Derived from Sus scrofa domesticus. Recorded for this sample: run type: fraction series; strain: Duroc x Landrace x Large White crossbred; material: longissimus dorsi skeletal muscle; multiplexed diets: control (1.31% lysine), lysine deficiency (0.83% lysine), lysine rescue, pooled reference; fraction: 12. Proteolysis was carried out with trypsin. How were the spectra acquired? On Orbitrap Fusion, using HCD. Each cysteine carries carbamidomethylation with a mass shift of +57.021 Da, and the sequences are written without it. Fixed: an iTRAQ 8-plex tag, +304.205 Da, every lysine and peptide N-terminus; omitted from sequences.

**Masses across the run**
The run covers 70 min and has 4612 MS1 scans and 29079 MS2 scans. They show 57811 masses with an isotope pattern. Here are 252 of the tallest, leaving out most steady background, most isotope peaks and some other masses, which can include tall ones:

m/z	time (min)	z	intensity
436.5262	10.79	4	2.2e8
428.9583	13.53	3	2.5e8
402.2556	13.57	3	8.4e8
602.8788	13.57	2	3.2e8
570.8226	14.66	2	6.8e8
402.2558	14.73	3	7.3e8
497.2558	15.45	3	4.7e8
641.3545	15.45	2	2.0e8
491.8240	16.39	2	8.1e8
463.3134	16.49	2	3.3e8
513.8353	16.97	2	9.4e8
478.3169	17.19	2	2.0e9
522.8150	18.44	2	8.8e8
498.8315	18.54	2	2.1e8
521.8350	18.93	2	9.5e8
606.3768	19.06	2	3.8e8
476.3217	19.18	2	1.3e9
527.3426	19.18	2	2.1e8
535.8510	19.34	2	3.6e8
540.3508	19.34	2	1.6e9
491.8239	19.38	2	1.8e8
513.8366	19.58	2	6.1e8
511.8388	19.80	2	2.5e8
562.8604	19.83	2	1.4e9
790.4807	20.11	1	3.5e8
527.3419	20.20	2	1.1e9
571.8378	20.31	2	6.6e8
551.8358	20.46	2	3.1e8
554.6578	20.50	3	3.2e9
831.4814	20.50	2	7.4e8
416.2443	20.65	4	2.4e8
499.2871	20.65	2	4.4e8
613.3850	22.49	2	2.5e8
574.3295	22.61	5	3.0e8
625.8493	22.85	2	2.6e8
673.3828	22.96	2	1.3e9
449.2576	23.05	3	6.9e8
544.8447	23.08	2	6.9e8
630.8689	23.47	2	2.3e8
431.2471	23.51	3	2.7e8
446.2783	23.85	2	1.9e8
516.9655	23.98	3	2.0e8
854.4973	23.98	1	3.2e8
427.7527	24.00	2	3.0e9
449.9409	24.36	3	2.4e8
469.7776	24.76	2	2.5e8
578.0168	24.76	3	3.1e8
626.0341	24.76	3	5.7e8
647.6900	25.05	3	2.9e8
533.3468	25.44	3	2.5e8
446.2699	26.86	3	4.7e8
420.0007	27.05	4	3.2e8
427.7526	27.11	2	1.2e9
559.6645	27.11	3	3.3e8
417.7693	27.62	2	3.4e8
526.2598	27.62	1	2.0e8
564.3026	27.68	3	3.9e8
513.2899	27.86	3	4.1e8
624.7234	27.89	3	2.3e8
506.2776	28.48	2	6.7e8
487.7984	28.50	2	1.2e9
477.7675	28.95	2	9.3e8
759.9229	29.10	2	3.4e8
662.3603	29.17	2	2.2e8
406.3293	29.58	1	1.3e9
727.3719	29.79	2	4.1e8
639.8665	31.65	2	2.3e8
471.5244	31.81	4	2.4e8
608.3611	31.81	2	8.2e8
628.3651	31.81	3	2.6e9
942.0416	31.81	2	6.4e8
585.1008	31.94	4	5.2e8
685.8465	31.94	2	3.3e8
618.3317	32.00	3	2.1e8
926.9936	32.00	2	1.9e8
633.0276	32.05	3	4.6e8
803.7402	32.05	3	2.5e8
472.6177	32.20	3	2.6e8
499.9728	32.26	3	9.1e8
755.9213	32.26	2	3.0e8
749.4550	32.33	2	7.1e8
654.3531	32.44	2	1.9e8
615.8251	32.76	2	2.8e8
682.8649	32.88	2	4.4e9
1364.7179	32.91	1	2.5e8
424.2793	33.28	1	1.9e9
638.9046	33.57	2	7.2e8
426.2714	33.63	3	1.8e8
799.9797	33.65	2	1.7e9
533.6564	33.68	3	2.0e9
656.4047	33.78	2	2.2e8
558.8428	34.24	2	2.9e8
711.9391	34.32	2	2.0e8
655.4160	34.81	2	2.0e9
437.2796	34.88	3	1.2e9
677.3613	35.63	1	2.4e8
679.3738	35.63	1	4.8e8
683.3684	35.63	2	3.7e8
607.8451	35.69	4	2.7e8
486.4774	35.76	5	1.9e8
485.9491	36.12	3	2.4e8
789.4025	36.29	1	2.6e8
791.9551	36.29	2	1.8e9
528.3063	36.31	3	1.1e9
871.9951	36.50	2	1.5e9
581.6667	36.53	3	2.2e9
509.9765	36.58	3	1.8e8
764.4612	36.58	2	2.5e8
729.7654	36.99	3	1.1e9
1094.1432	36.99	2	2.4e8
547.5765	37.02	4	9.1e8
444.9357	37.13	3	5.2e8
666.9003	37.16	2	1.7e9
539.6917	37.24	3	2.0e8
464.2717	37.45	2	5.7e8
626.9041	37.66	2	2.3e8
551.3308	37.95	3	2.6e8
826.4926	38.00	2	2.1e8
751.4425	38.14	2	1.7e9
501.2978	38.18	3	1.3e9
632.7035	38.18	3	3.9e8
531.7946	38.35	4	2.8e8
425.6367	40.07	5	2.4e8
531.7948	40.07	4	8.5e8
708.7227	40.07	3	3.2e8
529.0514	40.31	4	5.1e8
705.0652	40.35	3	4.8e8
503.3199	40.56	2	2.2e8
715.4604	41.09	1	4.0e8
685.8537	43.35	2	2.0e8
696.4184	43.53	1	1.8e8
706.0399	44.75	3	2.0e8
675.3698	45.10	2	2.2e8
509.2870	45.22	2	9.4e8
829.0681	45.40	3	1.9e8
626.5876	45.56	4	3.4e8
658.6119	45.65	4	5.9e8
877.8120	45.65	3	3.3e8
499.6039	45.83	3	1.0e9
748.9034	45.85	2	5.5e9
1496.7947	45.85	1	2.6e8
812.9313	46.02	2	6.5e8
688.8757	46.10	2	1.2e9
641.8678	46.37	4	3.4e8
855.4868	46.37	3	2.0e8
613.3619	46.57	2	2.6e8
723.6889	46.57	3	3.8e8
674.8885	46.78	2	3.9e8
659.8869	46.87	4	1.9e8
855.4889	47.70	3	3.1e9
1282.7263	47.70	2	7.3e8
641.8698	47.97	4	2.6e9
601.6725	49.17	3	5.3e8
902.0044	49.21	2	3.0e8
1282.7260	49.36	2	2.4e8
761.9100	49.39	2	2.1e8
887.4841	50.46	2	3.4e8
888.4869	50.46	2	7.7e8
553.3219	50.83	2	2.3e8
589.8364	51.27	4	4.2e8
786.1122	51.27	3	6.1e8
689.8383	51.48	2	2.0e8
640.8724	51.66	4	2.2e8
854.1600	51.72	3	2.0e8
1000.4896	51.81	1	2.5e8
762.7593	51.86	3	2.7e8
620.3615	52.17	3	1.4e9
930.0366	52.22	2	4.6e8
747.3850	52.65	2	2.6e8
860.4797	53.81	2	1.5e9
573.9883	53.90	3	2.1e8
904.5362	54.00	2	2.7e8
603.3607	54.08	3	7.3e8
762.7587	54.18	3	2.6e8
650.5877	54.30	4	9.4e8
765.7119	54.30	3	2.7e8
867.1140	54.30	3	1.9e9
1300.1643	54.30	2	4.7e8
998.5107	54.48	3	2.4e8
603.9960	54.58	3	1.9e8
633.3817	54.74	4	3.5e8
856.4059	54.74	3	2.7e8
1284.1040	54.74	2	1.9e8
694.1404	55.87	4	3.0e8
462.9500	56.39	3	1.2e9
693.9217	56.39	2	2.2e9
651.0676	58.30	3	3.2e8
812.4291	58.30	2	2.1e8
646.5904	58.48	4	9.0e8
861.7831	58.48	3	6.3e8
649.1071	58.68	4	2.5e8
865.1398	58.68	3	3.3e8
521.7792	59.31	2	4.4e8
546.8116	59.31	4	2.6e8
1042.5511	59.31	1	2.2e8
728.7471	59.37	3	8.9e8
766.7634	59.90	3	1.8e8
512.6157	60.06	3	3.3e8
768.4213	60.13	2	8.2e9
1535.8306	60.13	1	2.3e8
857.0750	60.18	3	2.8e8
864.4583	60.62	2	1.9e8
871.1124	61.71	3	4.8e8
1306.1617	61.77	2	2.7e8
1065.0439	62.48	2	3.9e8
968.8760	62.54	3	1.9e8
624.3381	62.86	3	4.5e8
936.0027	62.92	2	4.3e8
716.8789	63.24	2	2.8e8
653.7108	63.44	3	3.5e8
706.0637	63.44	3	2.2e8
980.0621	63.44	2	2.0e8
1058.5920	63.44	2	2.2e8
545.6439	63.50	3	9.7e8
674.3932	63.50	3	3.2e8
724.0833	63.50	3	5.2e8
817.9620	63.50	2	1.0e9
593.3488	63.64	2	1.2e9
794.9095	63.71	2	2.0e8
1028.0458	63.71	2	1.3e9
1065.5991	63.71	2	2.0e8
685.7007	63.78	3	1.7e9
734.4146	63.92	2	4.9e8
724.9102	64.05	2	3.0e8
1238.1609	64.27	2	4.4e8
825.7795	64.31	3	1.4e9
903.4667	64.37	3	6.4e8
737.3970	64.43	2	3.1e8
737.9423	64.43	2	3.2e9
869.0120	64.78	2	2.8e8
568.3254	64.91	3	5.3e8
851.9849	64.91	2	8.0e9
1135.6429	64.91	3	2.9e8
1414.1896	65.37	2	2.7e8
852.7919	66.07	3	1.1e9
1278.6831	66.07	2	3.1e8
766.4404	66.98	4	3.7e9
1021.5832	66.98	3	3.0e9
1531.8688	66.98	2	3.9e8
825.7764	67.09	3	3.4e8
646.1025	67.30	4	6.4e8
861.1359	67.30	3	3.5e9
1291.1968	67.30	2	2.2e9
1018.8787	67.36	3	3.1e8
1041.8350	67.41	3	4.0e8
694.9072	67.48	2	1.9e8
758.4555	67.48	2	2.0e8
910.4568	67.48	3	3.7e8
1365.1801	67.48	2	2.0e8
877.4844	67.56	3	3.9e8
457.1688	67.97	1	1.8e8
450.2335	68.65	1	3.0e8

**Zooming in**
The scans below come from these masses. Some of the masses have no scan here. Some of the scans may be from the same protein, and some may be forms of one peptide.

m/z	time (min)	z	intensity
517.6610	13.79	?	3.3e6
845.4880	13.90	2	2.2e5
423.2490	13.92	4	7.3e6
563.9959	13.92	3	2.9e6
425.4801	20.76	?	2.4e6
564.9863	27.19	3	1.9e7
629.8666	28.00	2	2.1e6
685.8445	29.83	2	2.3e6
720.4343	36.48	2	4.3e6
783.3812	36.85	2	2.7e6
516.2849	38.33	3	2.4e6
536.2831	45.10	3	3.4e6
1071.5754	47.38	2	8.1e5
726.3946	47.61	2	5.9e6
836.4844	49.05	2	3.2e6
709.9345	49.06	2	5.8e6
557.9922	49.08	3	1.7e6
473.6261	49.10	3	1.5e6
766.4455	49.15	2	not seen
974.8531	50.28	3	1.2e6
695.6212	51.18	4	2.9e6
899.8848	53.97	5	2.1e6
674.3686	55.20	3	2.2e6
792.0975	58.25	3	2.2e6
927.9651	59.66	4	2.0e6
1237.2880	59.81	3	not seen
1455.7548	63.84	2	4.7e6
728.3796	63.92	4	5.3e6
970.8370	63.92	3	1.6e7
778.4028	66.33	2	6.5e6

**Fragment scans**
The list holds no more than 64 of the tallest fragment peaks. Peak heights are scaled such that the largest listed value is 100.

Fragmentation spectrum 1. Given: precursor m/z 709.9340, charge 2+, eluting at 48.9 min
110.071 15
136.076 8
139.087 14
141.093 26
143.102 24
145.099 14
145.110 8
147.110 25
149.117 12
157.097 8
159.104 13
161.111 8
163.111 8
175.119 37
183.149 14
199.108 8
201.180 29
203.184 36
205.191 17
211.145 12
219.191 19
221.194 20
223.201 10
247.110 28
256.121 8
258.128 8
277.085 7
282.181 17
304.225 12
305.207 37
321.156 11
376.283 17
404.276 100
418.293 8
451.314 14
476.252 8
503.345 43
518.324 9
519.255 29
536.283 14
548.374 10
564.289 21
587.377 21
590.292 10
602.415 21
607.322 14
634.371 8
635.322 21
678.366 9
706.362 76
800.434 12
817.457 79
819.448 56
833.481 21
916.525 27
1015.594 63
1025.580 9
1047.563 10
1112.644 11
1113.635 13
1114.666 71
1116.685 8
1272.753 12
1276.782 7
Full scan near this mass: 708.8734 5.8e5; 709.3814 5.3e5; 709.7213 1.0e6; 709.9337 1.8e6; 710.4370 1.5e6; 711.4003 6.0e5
Fragment ions:
136.076	imm. Y
175.119	y1+
282.181	int. PIA
321.156	y2-NH3+
376.283	a1+
404.276	b1+
503.345	b2+
519.255	y4-NH3+
536.283	y4+
590.292	y5-NH3+
602.415	b3+
607.322	y5+
800.434	y7-NH3+
817.457	y7+
916.525	y8+
1015.594	y9+
Best candidate: VVVPIAPTYR, 99%
Source protein: Proline-rich protein 33-like (PRR33, A0A8D1GJP9)

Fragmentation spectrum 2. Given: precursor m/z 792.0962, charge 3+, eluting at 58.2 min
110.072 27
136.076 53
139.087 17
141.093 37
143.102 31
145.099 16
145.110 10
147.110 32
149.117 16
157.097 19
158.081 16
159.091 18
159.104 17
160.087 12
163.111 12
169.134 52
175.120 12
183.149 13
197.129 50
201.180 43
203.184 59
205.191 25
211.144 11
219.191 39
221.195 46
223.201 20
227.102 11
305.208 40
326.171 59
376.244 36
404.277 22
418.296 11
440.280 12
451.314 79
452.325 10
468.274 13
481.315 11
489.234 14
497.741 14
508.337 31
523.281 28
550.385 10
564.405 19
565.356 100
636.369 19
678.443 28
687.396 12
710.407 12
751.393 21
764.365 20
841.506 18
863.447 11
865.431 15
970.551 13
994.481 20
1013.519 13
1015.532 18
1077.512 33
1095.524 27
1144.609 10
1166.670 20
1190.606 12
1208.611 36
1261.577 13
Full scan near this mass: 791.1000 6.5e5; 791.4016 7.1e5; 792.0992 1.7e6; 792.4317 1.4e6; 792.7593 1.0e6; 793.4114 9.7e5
Fragment ions:
136.076	imm. Y
326.171	int. PVE
376.244	b1+
451.314	y1+
489.234	int. PVEY
508.337	y2+
523.281	b2+
565.356	y3+
636.369	b3+
678.443	y4+
687.396	b4-CH4SO+
751.393	b4+
841.506	y5+
865.431	b5+
970.551	y6+
994.481	b6+
1077.512	b7-H2O+
1095.524	b7+
1144.609	b8-CH4SO+
1166.670	y8+
1190.606	b8-H2O+
1208.611	b8+
Best candidate: AM[+15.9949]IDNETLPVEYLGGK, 99%
Source protein: Carnitine O-acetyltransferase (A0A8D1T612)

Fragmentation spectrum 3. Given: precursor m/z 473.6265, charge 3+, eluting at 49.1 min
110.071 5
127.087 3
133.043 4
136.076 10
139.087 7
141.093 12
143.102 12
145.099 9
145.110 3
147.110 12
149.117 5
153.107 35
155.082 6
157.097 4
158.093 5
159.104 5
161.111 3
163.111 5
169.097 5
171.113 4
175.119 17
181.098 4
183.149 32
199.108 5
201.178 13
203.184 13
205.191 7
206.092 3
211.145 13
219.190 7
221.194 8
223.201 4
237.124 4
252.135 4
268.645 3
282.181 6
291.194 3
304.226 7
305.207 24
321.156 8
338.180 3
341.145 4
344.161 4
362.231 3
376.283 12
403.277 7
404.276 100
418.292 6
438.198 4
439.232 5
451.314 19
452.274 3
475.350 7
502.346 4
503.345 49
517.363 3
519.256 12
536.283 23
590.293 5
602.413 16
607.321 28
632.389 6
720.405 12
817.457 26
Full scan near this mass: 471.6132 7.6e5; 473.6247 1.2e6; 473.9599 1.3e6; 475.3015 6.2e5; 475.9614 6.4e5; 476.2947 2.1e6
Same neutral mass as scan 1, at another charge and at about the same time. The peaks in common include that scan's b2+, b3+, y1+, y4+, y5+ and y7+.
Fragment ions:
136.076	imm. Y
158.093	y1-NH3+
169.097	int. AP
171.113	int. PT-CO
175.119	y1+
181.098	int. PT-H2O
183.149	int. PI-CO
199.108	int. PT
211.145	int. PI
268.645	y4++
282.181	int. PIA
321.156	y2-NH3+
338.180	y2+
376.283	a1+
439.232	y3+
475.350	a2+
503.345	b2+
519.256	y4-NH3+
536.283	y4+
590.293	y5-NH3+
602.413	b3+
607.321	y5+
720.405	y6+
817.457	y7+
Best candidate: VVVPIAPTYR, 99%
Source protein: Proline-rich protein 33-like (PRR33, A0A8D1GJP9)

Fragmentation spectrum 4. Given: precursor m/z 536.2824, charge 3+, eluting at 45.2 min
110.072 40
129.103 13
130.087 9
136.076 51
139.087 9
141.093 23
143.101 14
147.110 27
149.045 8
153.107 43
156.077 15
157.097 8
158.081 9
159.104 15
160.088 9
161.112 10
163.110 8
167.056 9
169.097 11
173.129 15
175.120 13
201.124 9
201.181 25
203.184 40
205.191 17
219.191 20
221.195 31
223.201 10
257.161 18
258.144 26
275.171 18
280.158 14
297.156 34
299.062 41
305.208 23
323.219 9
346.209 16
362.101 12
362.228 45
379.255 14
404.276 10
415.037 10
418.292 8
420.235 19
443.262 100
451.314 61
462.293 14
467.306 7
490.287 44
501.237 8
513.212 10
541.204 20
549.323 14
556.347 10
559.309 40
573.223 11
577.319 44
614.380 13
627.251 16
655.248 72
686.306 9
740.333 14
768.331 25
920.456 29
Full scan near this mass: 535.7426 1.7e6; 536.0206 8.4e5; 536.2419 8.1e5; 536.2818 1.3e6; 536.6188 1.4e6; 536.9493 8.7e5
Fragment ions: none made
Best candidate: unidentified

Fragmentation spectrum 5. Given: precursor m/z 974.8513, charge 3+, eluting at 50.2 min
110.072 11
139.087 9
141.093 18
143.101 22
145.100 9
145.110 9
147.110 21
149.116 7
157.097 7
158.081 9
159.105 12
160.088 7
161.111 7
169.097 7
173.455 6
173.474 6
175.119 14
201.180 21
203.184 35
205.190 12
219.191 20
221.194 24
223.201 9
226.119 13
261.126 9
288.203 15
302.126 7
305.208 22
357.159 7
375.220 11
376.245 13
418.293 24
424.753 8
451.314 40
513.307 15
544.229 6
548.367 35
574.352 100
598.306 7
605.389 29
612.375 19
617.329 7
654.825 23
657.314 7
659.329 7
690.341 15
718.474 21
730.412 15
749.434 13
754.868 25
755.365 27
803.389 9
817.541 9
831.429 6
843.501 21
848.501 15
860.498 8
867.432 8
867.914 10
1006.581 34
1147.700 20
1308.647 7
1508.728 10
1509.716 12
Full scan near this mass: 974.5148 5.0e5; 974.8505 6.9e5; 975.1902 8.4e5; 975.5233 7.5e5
Fragment ions:
110.072	imm. H
226.119	int. PAG
357.159	int. PAGM
375.220	b4++
376.245	b1+
424.753	b5++
451.314	y1+
513.307	b2+
548.367	y2+
605.389	y3+
612.375	b3+
654.825	b9++
690.341	b10++
718.474	y4+
749.434	b4+
754.868	b11++
755.365	b11++ 13C
803.389	b12++
817.541	y5+
848.501	b5+
1308.647	b9+
1508.728	b11+
Best candidate: AHVHVSEEDAEPAGMLQVLGPK, 99%
Source protein: Gelsolin (GSN, P20305)

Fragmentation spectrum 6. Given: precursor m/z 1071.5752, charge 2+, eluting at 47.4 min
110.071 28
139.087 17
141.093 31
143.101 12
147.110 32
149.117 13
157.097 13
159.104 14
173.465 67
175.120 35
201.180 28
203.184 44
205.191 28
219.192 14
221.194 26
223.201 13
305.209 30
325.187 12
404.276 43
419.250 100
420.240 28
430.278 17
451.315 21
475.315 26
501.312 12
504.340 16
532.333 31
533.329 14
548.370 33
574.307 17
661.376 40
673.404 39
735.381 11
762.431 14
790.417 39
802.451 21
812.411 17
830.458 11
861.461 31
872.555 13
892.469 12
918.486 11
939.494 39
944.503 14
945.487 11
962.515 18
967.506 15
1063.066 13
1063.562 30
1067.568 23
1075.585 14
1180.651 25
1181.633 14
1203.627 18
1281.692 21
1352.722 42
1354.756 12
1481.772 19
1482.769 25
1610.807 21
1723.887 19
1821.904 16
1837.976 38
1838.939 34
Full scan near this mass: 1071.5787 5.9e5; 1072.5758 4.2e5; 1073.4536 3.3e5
Fragment ions: none made
Best candidate: no reliable match

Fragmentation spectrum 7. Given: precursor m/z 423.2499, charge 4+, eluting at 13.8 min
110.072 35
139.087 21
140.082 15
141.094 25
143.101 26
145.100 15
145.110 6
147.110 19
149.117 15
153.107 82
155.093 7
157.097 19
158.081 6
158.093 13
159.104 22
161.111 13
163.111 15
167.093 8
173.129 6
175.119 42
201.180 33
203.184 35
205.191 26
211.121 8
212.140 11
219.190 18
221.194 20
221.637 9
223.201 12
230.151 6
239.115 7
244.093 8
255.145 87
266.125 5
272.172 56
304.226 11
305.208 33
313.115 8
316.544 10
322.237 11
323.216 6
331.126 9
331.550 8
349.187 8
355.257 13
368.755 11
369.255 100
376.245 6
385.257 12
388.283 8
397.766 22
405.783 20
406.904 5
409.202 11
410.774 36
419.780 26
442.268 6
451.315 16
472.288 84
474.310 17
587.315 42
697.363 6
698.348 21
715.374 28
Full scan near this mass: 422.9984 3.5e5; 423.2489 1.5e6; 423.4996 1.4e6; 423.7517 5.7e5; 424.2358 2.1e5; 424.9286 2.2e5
Fragment ions:
110.072	imm. H
158.093	y1-NH3+
175.119	y1+
211.121	int. TH-CO
239.115	int. TH
244.093	int. QD
255.145	y2-NH3+
266.125	int. HQ
272.172	y2+
313.115	int. QDS-H2O
331.126	int. QDS
349.187	y6-H2O++
385.257	y3+
406.904	b5+++
419.780	b2++
472.288	y4+
587.315	y5+
697.363	y6-H2O+
698.348	y6-NH3+
715.374	y6+
Best candidate: KTHQDSLPR, 99%
Source protein: Carnitine O-acetyltransferase (A0A8D1T612)

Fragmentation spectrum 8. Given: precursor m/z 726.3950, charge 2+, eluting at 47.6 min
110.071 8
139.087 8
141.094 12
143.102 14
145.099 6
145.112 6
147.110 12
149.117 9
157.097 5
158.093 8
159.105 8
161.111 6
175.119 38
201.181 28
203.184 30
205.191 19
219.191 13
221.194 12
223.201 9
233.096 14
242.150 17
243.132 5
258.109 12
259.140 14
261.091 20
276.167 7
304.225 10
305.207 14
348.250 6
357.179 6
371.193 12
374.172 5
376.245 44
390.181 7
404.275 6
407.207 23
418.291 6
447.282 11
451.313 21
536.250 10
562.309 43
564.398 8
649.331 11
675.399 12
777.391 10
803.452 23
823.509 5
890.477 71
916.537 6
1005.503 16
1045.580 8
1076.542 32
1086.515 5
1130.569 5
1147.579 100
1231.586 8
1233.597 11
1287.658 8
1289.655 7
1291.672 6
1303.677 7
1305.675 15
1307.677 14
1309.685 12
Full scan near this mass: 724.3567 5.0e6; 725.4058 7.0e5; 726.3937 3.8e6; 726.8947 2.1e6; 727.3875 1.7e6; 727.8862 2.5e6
Fragment ions:
158.093	y1-NH3+
175.119	y1+
233.096	int. MT
242.150	int. LQ
243.132	int. LE
259.140	y2-NH3+
261.091	int. EM
276.167	y2+
348.250	a1+
357.179	int. DLQ
371.193	int. QLE
374.172	int. LEM
376.245	b1+
390.181	y3-NH3+
407.207	y3+
447.282	b2+
536.250	y4+
562.309	b3+
649.331	y5+
675.399	b4+
777.391	y6+
803.452	b5+
890.477	y7+
916.537	b6+
1005.503	y8+
1045.580	b7+
1076.542	y9+
Best candidate: AADLQLEMTR, 99%
Source protein: Branched-chain-amino-acid aminotransferase, mitochondrial (BCAT2, A0A8D1P2D0)

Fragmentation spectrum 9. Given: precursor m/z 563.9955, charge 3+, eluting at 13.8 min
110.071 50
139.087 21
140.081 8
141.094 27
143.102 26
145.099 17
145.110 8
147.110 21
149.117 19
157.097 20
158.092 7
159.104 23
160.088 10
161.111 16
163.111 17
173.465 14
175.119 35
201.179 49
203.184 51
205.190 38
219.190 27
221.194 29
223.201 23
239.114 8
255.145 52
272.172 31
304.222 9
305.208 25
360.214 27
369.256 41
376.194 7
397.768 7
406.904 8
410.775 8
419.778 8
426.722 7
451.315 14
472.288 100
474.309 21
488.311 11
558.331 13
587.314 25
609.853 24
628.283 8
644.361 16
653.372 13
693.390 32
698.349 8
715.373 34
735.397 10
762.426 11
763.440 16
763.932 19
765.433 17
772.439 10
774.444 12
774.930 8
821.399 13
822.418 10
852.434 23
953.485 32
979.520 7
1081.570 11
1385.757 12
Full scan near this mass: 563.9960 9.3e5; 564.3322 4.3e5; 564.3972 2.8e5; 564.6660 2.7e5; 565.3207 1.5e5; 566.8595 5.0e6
The same neutral mass as scan 7, in a different charge state and at about the same time. Shared peaks include that scan's b2++, y1+, y2+, y4+, y5+ and y6+.
Fragment ions:
110.071	imm. H
158.092	y1-NH3+
175.119	y1+
239.114	int. TH
255.145	y2-NH3+
272.172	y2+
369.256	b1++
410.775	b2-H2O++
419.778	b2++
426.722	y7++
472.288	y4+
488.311	b3++
558.331	precursor-NH3+++
587.314	y5+
609.853	b5++
644.361	b6-H2O++
653.372	b6++
698.349	y6-NH3+
715.373	y6+
852.434	y7+
953.485	y8+
Best candidate: KTHQDSLPR, 99%
Source protein: Carnitine O-acetyltransferase (A0A8D1T612)

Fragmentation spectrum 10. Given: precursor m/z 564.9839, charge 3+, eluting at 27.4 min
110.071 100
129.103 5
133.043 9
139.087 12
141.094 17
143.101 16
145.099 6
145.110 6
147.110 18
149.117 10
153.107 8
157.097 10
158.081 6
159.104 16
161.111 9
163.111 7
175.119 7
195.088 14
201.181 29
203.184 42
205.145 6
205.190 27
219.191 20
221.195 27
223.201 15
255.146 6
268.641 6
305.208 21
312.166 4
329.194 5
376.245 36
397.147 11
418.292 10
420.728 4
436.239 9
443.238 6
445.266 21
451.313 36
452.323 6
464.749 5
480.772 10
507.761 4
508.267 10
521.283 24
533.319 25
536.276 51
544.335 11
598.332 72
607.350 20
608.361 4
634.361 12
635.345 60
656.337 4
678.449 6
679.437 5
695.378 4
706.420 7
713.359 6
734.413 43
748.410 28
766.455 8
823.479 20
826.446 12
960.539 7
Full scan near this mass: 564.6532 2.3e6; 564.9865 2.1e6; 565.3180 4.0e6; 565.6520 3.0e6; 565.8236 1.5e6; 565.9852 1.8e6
Fragment ions: none made
Best candidate: no confident match

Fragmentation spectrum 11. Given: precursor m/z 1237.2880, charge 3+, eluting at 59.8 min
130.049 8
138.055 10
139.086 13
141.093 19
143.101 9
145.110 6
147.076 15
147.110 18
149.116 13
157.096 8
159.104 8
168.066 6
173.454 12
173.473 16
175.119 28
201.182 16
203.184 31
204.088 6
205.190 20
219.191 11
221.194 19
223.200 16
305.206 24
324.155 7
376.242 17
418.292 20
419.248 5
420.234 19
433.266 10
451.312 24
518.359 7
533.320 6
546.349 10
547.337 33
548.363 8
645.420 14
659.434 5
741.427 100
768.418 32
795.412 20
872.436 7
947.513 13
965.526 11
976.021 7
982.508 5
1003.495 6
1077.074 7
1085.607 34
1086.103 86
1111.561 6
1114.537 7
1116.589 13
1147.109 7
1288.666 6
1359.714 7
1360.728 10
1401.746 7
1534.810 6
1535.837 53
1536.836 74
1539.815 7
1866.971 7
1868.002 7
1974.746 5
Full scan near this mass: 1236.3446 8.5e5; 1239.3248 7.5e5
Fragment ions:
130.049	y1-NH3+
147.076	y1+
418.292	b1+
547.337	b2+
947.513	b6-H2O+
965.526	b6+
1288.666	b9+
1401.746	b10+
Best candidate: IEPFSSPPELPDVM[+15.9949]KPQDSGSSANEQAVQ with an M+1 precursor, 35%; else IEPFSSPPELP[+15.9949]DVMKPQDSGSSANEQAVQ with an M+1 precursor, 10%; else IEPFSSPPELPDVMKP[+15.9949]QDSGSSANEQAVQ with an M+1 precursor, 10%
Source protein: Elongin-B (A0A8D1YA43), if the peptide is right

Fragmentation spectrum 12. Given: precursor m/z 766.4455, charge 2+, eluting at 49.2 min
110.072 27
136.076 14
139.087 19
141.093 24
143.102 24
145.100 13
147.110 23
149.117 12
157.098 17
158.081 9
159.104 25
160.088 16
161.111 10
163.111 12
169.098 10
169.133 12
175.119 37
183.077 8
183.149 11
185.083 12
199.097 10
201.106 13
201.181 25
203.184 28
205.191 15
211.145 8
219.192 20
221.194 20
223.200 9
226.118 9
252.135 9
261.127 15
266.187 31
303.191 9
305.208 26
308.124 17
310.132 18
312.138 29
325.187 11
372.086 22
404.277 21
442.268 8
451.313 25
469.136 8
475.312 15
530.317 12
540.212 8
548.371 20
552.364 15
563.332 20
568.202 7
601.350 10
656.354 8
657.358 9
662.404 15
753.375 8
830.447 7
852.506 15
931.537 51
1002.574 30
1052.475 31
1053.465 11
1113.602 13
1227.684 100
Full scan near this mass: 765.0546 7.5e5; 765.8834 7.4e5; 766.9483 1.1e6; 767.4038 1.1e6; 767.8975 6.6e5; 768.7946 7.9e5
Fragment ions:
175.119	y1+
530.317	b2+
563.332	y5+
662.404	y6+
931.537	y9+
1002.574	y10+
1113.602	y11-NH3+
Best candidate: PQAPATVGLAFR, 75%
Source protein: Elongin-B (A0A8D1YA43), if the peptide is right

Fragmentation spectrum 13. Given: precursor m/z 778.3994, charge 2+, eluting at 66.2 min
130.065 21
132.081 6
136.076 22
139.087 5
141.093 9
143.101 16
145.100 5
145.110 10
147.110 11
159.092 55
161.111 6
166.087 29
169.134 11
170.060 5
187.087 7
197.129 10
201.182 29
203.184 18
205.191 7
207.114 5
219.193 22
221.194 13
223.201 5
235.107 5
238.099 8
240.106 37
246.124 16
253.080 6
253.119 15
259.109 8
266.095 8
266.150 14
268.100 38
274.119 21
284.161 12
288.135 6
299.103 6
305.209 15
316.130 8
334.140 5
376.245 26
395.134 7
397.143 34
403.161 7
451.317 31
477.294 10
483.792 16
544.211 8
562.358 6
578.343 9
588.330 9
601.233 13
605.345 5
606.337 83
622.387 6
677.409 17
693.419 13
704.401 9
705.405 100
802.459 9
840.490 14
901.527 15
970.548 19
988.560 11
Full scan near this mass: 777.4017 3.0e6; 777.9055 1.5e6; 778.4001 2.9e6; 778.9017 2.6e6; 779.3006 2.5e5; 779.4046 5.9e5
Fragment ions:
159.092	imm. W
166.087	y1+
235.107	y2-H2O+
253.119	y2+
266.150	int. PVS-H2O
284.161	int. PVS
305.209	cleaved tag
376.245	b1+
403.161	int. SWE
477.294	b2+
578.343	a3+
588.330	b3-H2O+
606.337	b3+
677.409	a4+
705.405	b4+
802.459	b5+
901.527	b6+
970.548	b7-H2O+
988.560	b7+
Best candidate: ATEVPVSWESF, 99%
Source protein: Gelsolin (GSN, P20305)

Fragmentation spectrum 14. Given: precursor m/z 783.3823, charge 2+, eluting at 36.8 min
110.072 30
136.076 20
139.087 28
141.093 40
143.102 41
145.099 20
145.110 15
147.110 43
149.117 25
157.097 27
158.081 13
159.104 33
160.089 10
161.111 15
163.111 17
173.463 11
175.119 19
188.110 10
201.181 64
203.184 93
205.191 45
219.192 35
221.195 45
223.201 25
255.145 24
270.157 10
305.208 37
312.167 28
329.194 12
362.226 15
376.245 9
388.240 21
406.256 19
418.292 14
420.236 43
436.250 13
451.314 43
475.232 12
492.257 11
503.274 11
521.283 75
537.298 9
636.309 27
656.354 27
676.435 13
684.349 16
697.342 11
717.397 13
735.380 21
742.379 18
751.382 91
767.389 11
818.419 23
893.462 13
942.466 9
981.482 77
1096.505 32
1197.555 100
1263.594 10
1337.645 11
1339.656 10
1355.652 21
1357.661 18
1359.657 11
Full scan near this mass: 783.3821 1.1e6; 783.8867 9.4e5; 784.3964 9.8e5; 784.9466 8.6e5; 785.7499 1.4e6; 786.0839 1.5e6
Fragment ions:
136.076	imm. Y
175.119	y1+
255.145	y2-NH3+
312.167	y3-NH3+
329.194	y3+
406.256	b1+
475.232	y4-NH3+
492.257	y4+
503.274	b2-H2O+
521.283	b2+
636.309	y6+
656.354	a3+
684.349	b3+
735.380	y7+
751.382	precursor-CH4SO++
767.389	b4-CH4SO+
818.419	y8-CH4SO+
981.482	y9-CH4SO+
1096.505	y10-CH4SO+
Best candidate: TDYM[+15.9949]VGSYGPR, 99%
Source protein: Rho GDP-dissociation inhibitor 1 (ARHGDIA, A0A8D1SFL6)

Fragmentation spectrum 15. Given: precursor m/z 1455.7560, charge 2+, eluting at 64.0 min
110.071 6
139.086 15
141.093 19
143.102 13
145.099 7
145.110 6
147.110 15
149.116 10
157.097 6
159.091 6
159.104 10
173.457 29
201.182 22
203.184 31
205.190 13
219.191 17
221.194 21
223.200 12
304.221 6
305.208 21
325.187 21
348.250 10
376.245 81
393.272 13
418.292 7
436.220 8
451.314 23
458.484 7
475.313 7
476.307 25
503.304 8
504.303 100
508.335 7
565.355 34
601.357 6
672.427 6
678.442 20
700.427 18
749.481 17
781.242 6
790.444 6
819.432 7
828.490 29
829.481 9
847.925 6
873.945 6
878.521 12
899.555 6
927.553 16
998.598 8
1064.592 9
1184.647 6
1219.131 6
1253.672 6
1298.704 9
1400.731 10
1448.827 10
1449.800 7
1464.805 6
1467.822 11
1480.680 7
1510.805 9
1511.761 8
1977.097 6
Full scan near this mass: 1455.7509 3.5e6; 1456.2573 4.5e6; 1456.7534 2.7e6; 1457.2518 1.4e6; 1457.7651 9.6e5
Fragment ions:
159.091	imm. W
325.187	int. QPV
348.250	a1+
376.245	b1+
451.314	y1+
476.307	a2+
504.303	b2+
508.335	y2+
565.355	y3+
601.357	b3+
672.427	a4+
678.442	y4+
700.427	b4+
749.481	y5+
828.490	b5+
878.521	y6+
899.555	a6+
927.553	b6+
998.598	b7+
1064.592	y7+
1184.647	b9+
1253.672	b10-H2O+
1298.704	y9+
1400.731	b11+
1510.805	y11+
Best candidate: AQPVQVAEGSEPDSFWEALGGK, 99%
Source protein: Gelsolin (GSN, P20305)

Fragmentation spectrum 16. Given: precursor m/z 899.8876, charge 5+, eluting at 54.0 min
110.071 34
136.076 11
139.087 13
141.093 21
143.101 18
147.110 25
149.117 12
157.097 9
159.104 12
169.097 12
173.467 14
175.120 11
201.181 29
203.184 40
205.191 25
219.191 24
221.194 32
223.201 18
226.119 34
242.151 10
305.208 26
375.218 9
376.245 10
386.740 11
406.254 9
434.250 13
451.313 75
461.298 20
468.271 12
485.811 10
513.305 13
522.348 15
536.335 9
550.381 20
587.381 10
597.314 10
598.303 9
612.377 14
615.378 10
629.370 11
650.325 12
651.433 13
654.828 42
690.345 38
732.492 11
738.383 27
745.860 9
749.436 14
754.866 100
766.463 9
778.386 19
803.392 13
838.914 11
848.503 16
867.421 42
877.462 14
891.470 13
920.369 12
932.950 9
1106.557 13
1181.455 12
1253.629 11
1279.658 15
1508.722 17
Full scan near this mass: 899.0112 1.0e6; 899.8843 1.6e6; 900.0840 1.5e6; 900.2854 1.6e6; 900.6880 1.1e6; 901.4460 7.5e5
Fragment ions:
110.071	imm. H
169.097	int. PA
226.119	int. PAG
242.151	int. LQ
375.218	b4++
376.245	b1+
451.313	y1+
468.271	b6++
513.305	b2+
550.381	y2+
587.381	int. GPK
597.314	b8++
598.303	int. PAGMLQ
612.377	b3+
651.433	y3+
654.828	b9++
690.345	b10++
745.860	b11-H2O++
749.436	b4+
754.866	b11++
766.463	y4+
803.392	b12++
838.914	b13++
848.503	b5+
867.421	b14++
932.950	b15++
1279.658	y9+
1508.722	b11+
Best candidate: AHVHVSEEDAEPAGMLQVLGPKPTLPEGTEDTVK with an M+1 precursor, 95%
Source protein: Gelsolin (GSN, P20305)

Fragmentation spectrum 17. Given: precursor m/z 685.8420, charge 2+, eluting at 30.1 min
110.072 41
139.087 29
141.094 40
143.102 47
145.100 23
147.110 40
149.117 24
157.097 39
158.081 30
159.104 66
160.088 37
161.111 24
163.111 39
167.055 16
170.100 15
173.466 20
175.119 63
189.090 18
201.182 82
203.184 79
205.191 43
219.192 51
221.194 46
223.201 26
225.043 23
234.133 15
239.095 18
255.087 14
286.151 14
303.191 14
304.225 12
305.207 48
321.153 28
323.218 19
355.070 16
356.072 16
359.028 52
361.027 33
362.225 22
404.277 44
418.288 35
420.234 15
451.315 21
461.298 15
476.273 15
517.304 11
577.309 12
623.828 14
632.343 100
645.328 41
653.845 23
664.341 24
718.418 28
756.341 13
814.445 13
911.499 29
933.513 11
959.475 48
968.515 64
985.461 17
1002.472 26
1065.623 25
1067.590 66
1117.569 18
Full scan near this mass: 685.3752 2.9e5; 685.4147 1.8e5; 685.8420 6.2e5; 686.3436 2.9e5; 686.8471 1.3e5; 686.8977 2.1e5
Fragment ions: none made
Best candidate: not identified

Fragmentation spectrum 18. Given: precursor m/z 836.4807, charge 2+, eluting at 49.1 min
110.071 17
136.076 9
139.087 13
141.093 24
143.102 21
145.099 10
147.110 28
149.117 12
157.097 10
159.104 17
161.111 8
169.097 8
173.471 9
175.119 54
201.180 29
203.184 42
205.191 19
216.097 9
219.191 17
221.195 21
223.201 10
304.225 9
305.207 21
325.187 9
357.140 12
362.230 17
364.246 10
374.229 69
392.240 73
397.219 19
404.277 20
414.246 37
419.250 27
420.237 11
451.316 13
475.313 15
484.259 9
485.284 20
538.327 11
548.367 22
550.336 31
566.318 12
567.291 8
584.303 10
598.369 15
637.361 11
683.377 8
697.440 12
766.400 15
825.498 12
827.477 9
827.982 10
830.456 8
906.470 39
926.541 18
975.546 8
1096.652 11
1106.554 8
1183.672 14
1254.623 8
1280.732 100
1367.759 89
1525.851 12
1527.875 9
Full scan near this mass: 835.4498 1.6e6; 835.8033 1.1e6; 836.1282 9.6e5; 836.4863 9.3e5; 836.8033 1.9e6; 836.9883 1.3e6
Fragment ions:
175.119	y1+
364.246	a1+
392.240	b1+
397.219	y4-NH3+
414.246	y4+
485.284	y5+
584.303	int. PSGLTQ
598.369	y6+
697.440	y7+
825.498	y8+
827.477	precursor-H2O++
827.982	precursor-NH3++
926.541	y9+
975.546	b7+
1096.652	y11+
1183.672	y12+
1280.732	y13+
Best candidate: SPSGLTQVLAPAAR, 99%
Source protein: Proline-rich protein 33-like (PRR33, A0A8D1GJP9)

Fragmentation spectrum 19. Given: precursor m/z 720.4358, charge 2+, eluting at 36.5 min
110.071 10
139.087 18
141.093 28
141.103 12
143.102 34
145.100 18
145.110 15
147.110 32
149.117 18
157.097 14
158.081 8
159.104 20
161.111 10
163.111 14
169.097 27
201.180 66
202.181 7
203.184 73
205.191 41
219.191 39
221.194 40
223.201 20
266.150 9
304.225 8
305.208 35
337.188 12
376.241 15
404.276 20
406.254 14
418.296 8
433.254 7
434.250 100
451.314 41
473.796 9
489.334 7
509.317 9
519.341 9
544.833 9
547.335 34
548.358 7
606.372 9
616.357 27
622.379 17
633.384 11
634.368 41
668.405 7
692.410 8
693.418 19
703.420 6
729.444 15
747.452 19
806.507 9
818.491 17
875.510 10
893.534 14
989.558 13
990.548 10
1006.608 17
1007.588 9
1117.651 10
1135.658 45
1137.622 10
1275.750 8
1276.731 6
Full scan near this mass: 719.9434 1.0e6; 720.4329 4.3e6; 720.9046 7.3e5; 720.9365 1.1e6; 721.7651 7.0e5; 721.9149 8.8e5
Fragment ions:
406.254	a1+
434.250	b1+
451.314	y1+
519.341	a2+
547.335	b2+
606.372	a3+
616.357	b3-H2O+
622.379	y3+
634.368	b3+
693.418	y4+
729.444	b4-H2O+
747.452	b4+
806.507	y5+
818.491	b5+
875.510	b6+
893.534	y6+
989.558	b7+
1006.608	y7+
Best candidate: ELSLAGNK, 99%
Source protein: Ribonuclease inhibitor (RNH1, P10775)

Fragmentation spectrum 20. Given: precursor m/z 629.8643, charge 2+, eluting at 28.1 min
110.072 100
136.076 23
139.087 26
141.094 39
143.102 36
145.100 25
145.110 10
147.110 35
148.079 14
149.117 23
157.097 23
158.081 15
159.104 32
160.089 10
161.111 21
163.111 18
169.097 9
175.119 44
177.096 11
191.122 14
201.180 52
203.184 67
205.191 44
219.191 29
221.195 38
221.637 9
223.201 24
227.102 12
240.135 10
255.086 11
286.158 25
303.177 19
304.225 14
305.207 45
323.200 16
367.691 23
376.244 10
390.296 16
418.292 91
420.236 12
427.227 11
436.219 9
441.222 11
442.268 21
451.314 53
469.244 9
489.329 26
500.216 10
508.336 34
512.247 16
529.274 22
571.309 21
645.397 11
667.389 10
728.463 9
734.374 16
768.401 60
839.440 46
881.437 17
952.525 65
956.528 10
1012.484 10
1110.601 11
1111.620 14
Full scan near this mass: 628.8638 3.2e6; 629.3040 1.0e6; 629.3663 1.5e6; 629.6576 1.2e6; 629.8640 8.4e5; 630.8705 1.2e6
Fragment ions:
175.119	y1+
240.135	int. APA
303.177	y3+
489.329	b2+
512.247	y5-NH3+
529.274	y5+
728.463	b5+
768.401	y8+
839.440	y9+
Best candidate: LAPAAPEAGR with an M+2 precursor, 99%
Source protein: Proline-rich protein 33-like (PRR33, A0A8D1GJP9)

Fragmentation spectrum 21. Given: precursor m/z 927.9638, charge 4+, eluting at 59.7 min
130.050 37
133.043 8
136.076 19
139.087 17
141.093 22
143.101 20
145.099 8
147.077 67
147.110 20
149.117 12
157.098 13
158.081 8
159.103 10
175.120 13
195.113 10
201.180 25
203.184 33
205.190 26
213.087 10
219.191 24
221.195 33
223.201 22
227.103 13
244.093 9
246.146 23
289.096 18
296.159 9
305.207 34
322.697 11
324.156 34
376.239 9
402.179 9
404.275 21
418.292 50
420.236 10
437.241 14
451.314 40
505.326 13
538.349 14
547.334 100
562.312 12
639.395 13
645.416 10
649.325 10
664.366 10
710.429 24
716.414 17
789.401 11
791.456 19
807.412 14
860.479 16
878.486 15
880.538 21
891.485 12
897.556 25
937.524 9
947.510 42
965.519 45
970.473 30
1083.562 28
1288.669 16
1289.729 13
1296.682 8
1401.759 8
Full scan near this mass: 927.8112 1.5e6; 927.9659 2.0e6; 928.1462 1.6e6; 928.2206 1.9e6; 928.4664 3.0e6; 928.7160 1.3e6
Fragment ions:
130.050	y1-NH3+
147.077	y1+
246.146	y2+
324.156	int. PPE
418.292	b1+
437.241	int. PPEL
547.334	b2+
791.456	b4+
860.479	b5-H2O+
878.486	b5+
891.485	int. PDVM[+15.9949]K
937.524	a6+
947.510	b6-H2O+
965.519	b6+
1288.669	b9+
1401.759	b10+
Best candidate: IEPFSSPPELPDVM[+15.9949]KPQDSGSSANEQAVQ, 90%
Source protein: Elongin-B (A0A8D1YA43)

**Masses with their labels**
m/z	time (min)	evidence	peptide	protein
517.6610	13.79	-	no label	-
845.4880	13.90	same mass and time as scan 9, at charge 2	KTHQDSLPR	Carnitine O-acetyltransferase (A0A8D1T612)
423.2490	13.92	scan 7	KTHQDSLPR	Carnitine O-acetyltransferase (A0A8D1T612)
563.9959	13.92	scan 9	KTHQDSLPR	Carnitine O-acetyltransferase (A0A8D1T612)
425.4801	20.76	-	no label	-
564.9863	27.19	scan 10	no label	-
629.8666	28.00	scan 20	LAPAAPEAGR with an M+2 precursor	PRR33
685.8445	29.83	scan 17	no label	-
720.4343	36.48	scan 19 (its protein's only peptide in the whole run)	ELSLAGNK	RNH1 (rests on one peptide)
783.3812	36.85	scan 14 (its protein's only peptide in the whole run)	TDYM[+15.9949]VGSYGPR	ARHGDIA (rests on one peptide)
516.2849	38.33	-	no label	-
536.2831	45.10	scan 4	no label	-
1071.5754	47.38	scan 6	no label	-
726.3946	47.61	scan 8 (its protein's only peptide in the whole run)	AADLQLEMTR	BCAT2 (rests on one peptide)
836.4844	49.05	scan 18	SPSGLTQVLAPAAR	PRR33
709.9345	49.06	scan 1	VVVPIAPTYR	PRR33
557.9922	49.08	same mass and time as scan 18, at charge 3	SPSGLTQVLAPAAR	PRR33
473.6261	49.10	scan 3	VVVPIAPTYR	PRR33
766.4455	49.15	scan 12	PQAPATVGLAFR (uncertain)	Elongin-B (A0A8D1YA43), if the peptide is right
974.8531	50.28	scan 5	AHVHVSEEDAEPAGMLQVLGPK	GSN
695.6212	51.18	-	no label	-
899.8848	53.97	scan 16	AHVHVSEEDAEPAGMLQVLGPKPTLPEGTEDTVK with an M+1 precursor	GSN
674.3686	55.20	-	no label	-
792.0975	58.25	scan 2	AM[+15.9949]IDNETLPVEYLGGK	Carnitine O-acetyltransferase (A0A8D1T612)
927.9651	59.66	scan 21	IEPFSSPPELPDVM[+15.9949]KPQDSGSSANEQAVQ	Elongin-B (A0A8D1YA43)
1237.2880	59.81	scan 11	IEPFSSPPELPDVM[+15.9949]KPQDSGSSANEQAVQ with an M+1 precursor (only a guess)	Elongin-B (A0A8D1YA43), if the peptide is right
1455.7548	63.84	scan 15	AQPVQVAEGSEPDSFWEALGGK	GSN
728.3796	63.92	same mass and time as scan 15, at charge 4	AQPVQVAEGSEPDSFWEALGGK	GSN
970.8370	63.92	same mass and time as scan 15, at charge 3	AQPVQVAEGSEPDSFWEALGGK	GSN
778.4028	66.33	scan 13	ATEVPVSWESF	GSN

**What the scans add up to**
- Scans 1, 3, 18 and 20: 3 peptides of Proline-rich protein 33-like (PRR33, A0A8D1GJP9). These scans cover residues 145-158, 251-260 and 269-278 of its 462 residues.
- Scans 2, 7 and 9: 2 peptides of Carnitine O-acetyltransferase (A0A8D1T612). These scans cover residues 47-55 and 169-184 of its 684 residues.
- Scans 5, 13, 15 and 16: 4 peptides of Gelsolin (GSN, P20305). These scans cover residues 190-200, 246-279 and 617-638 of its 772 residues.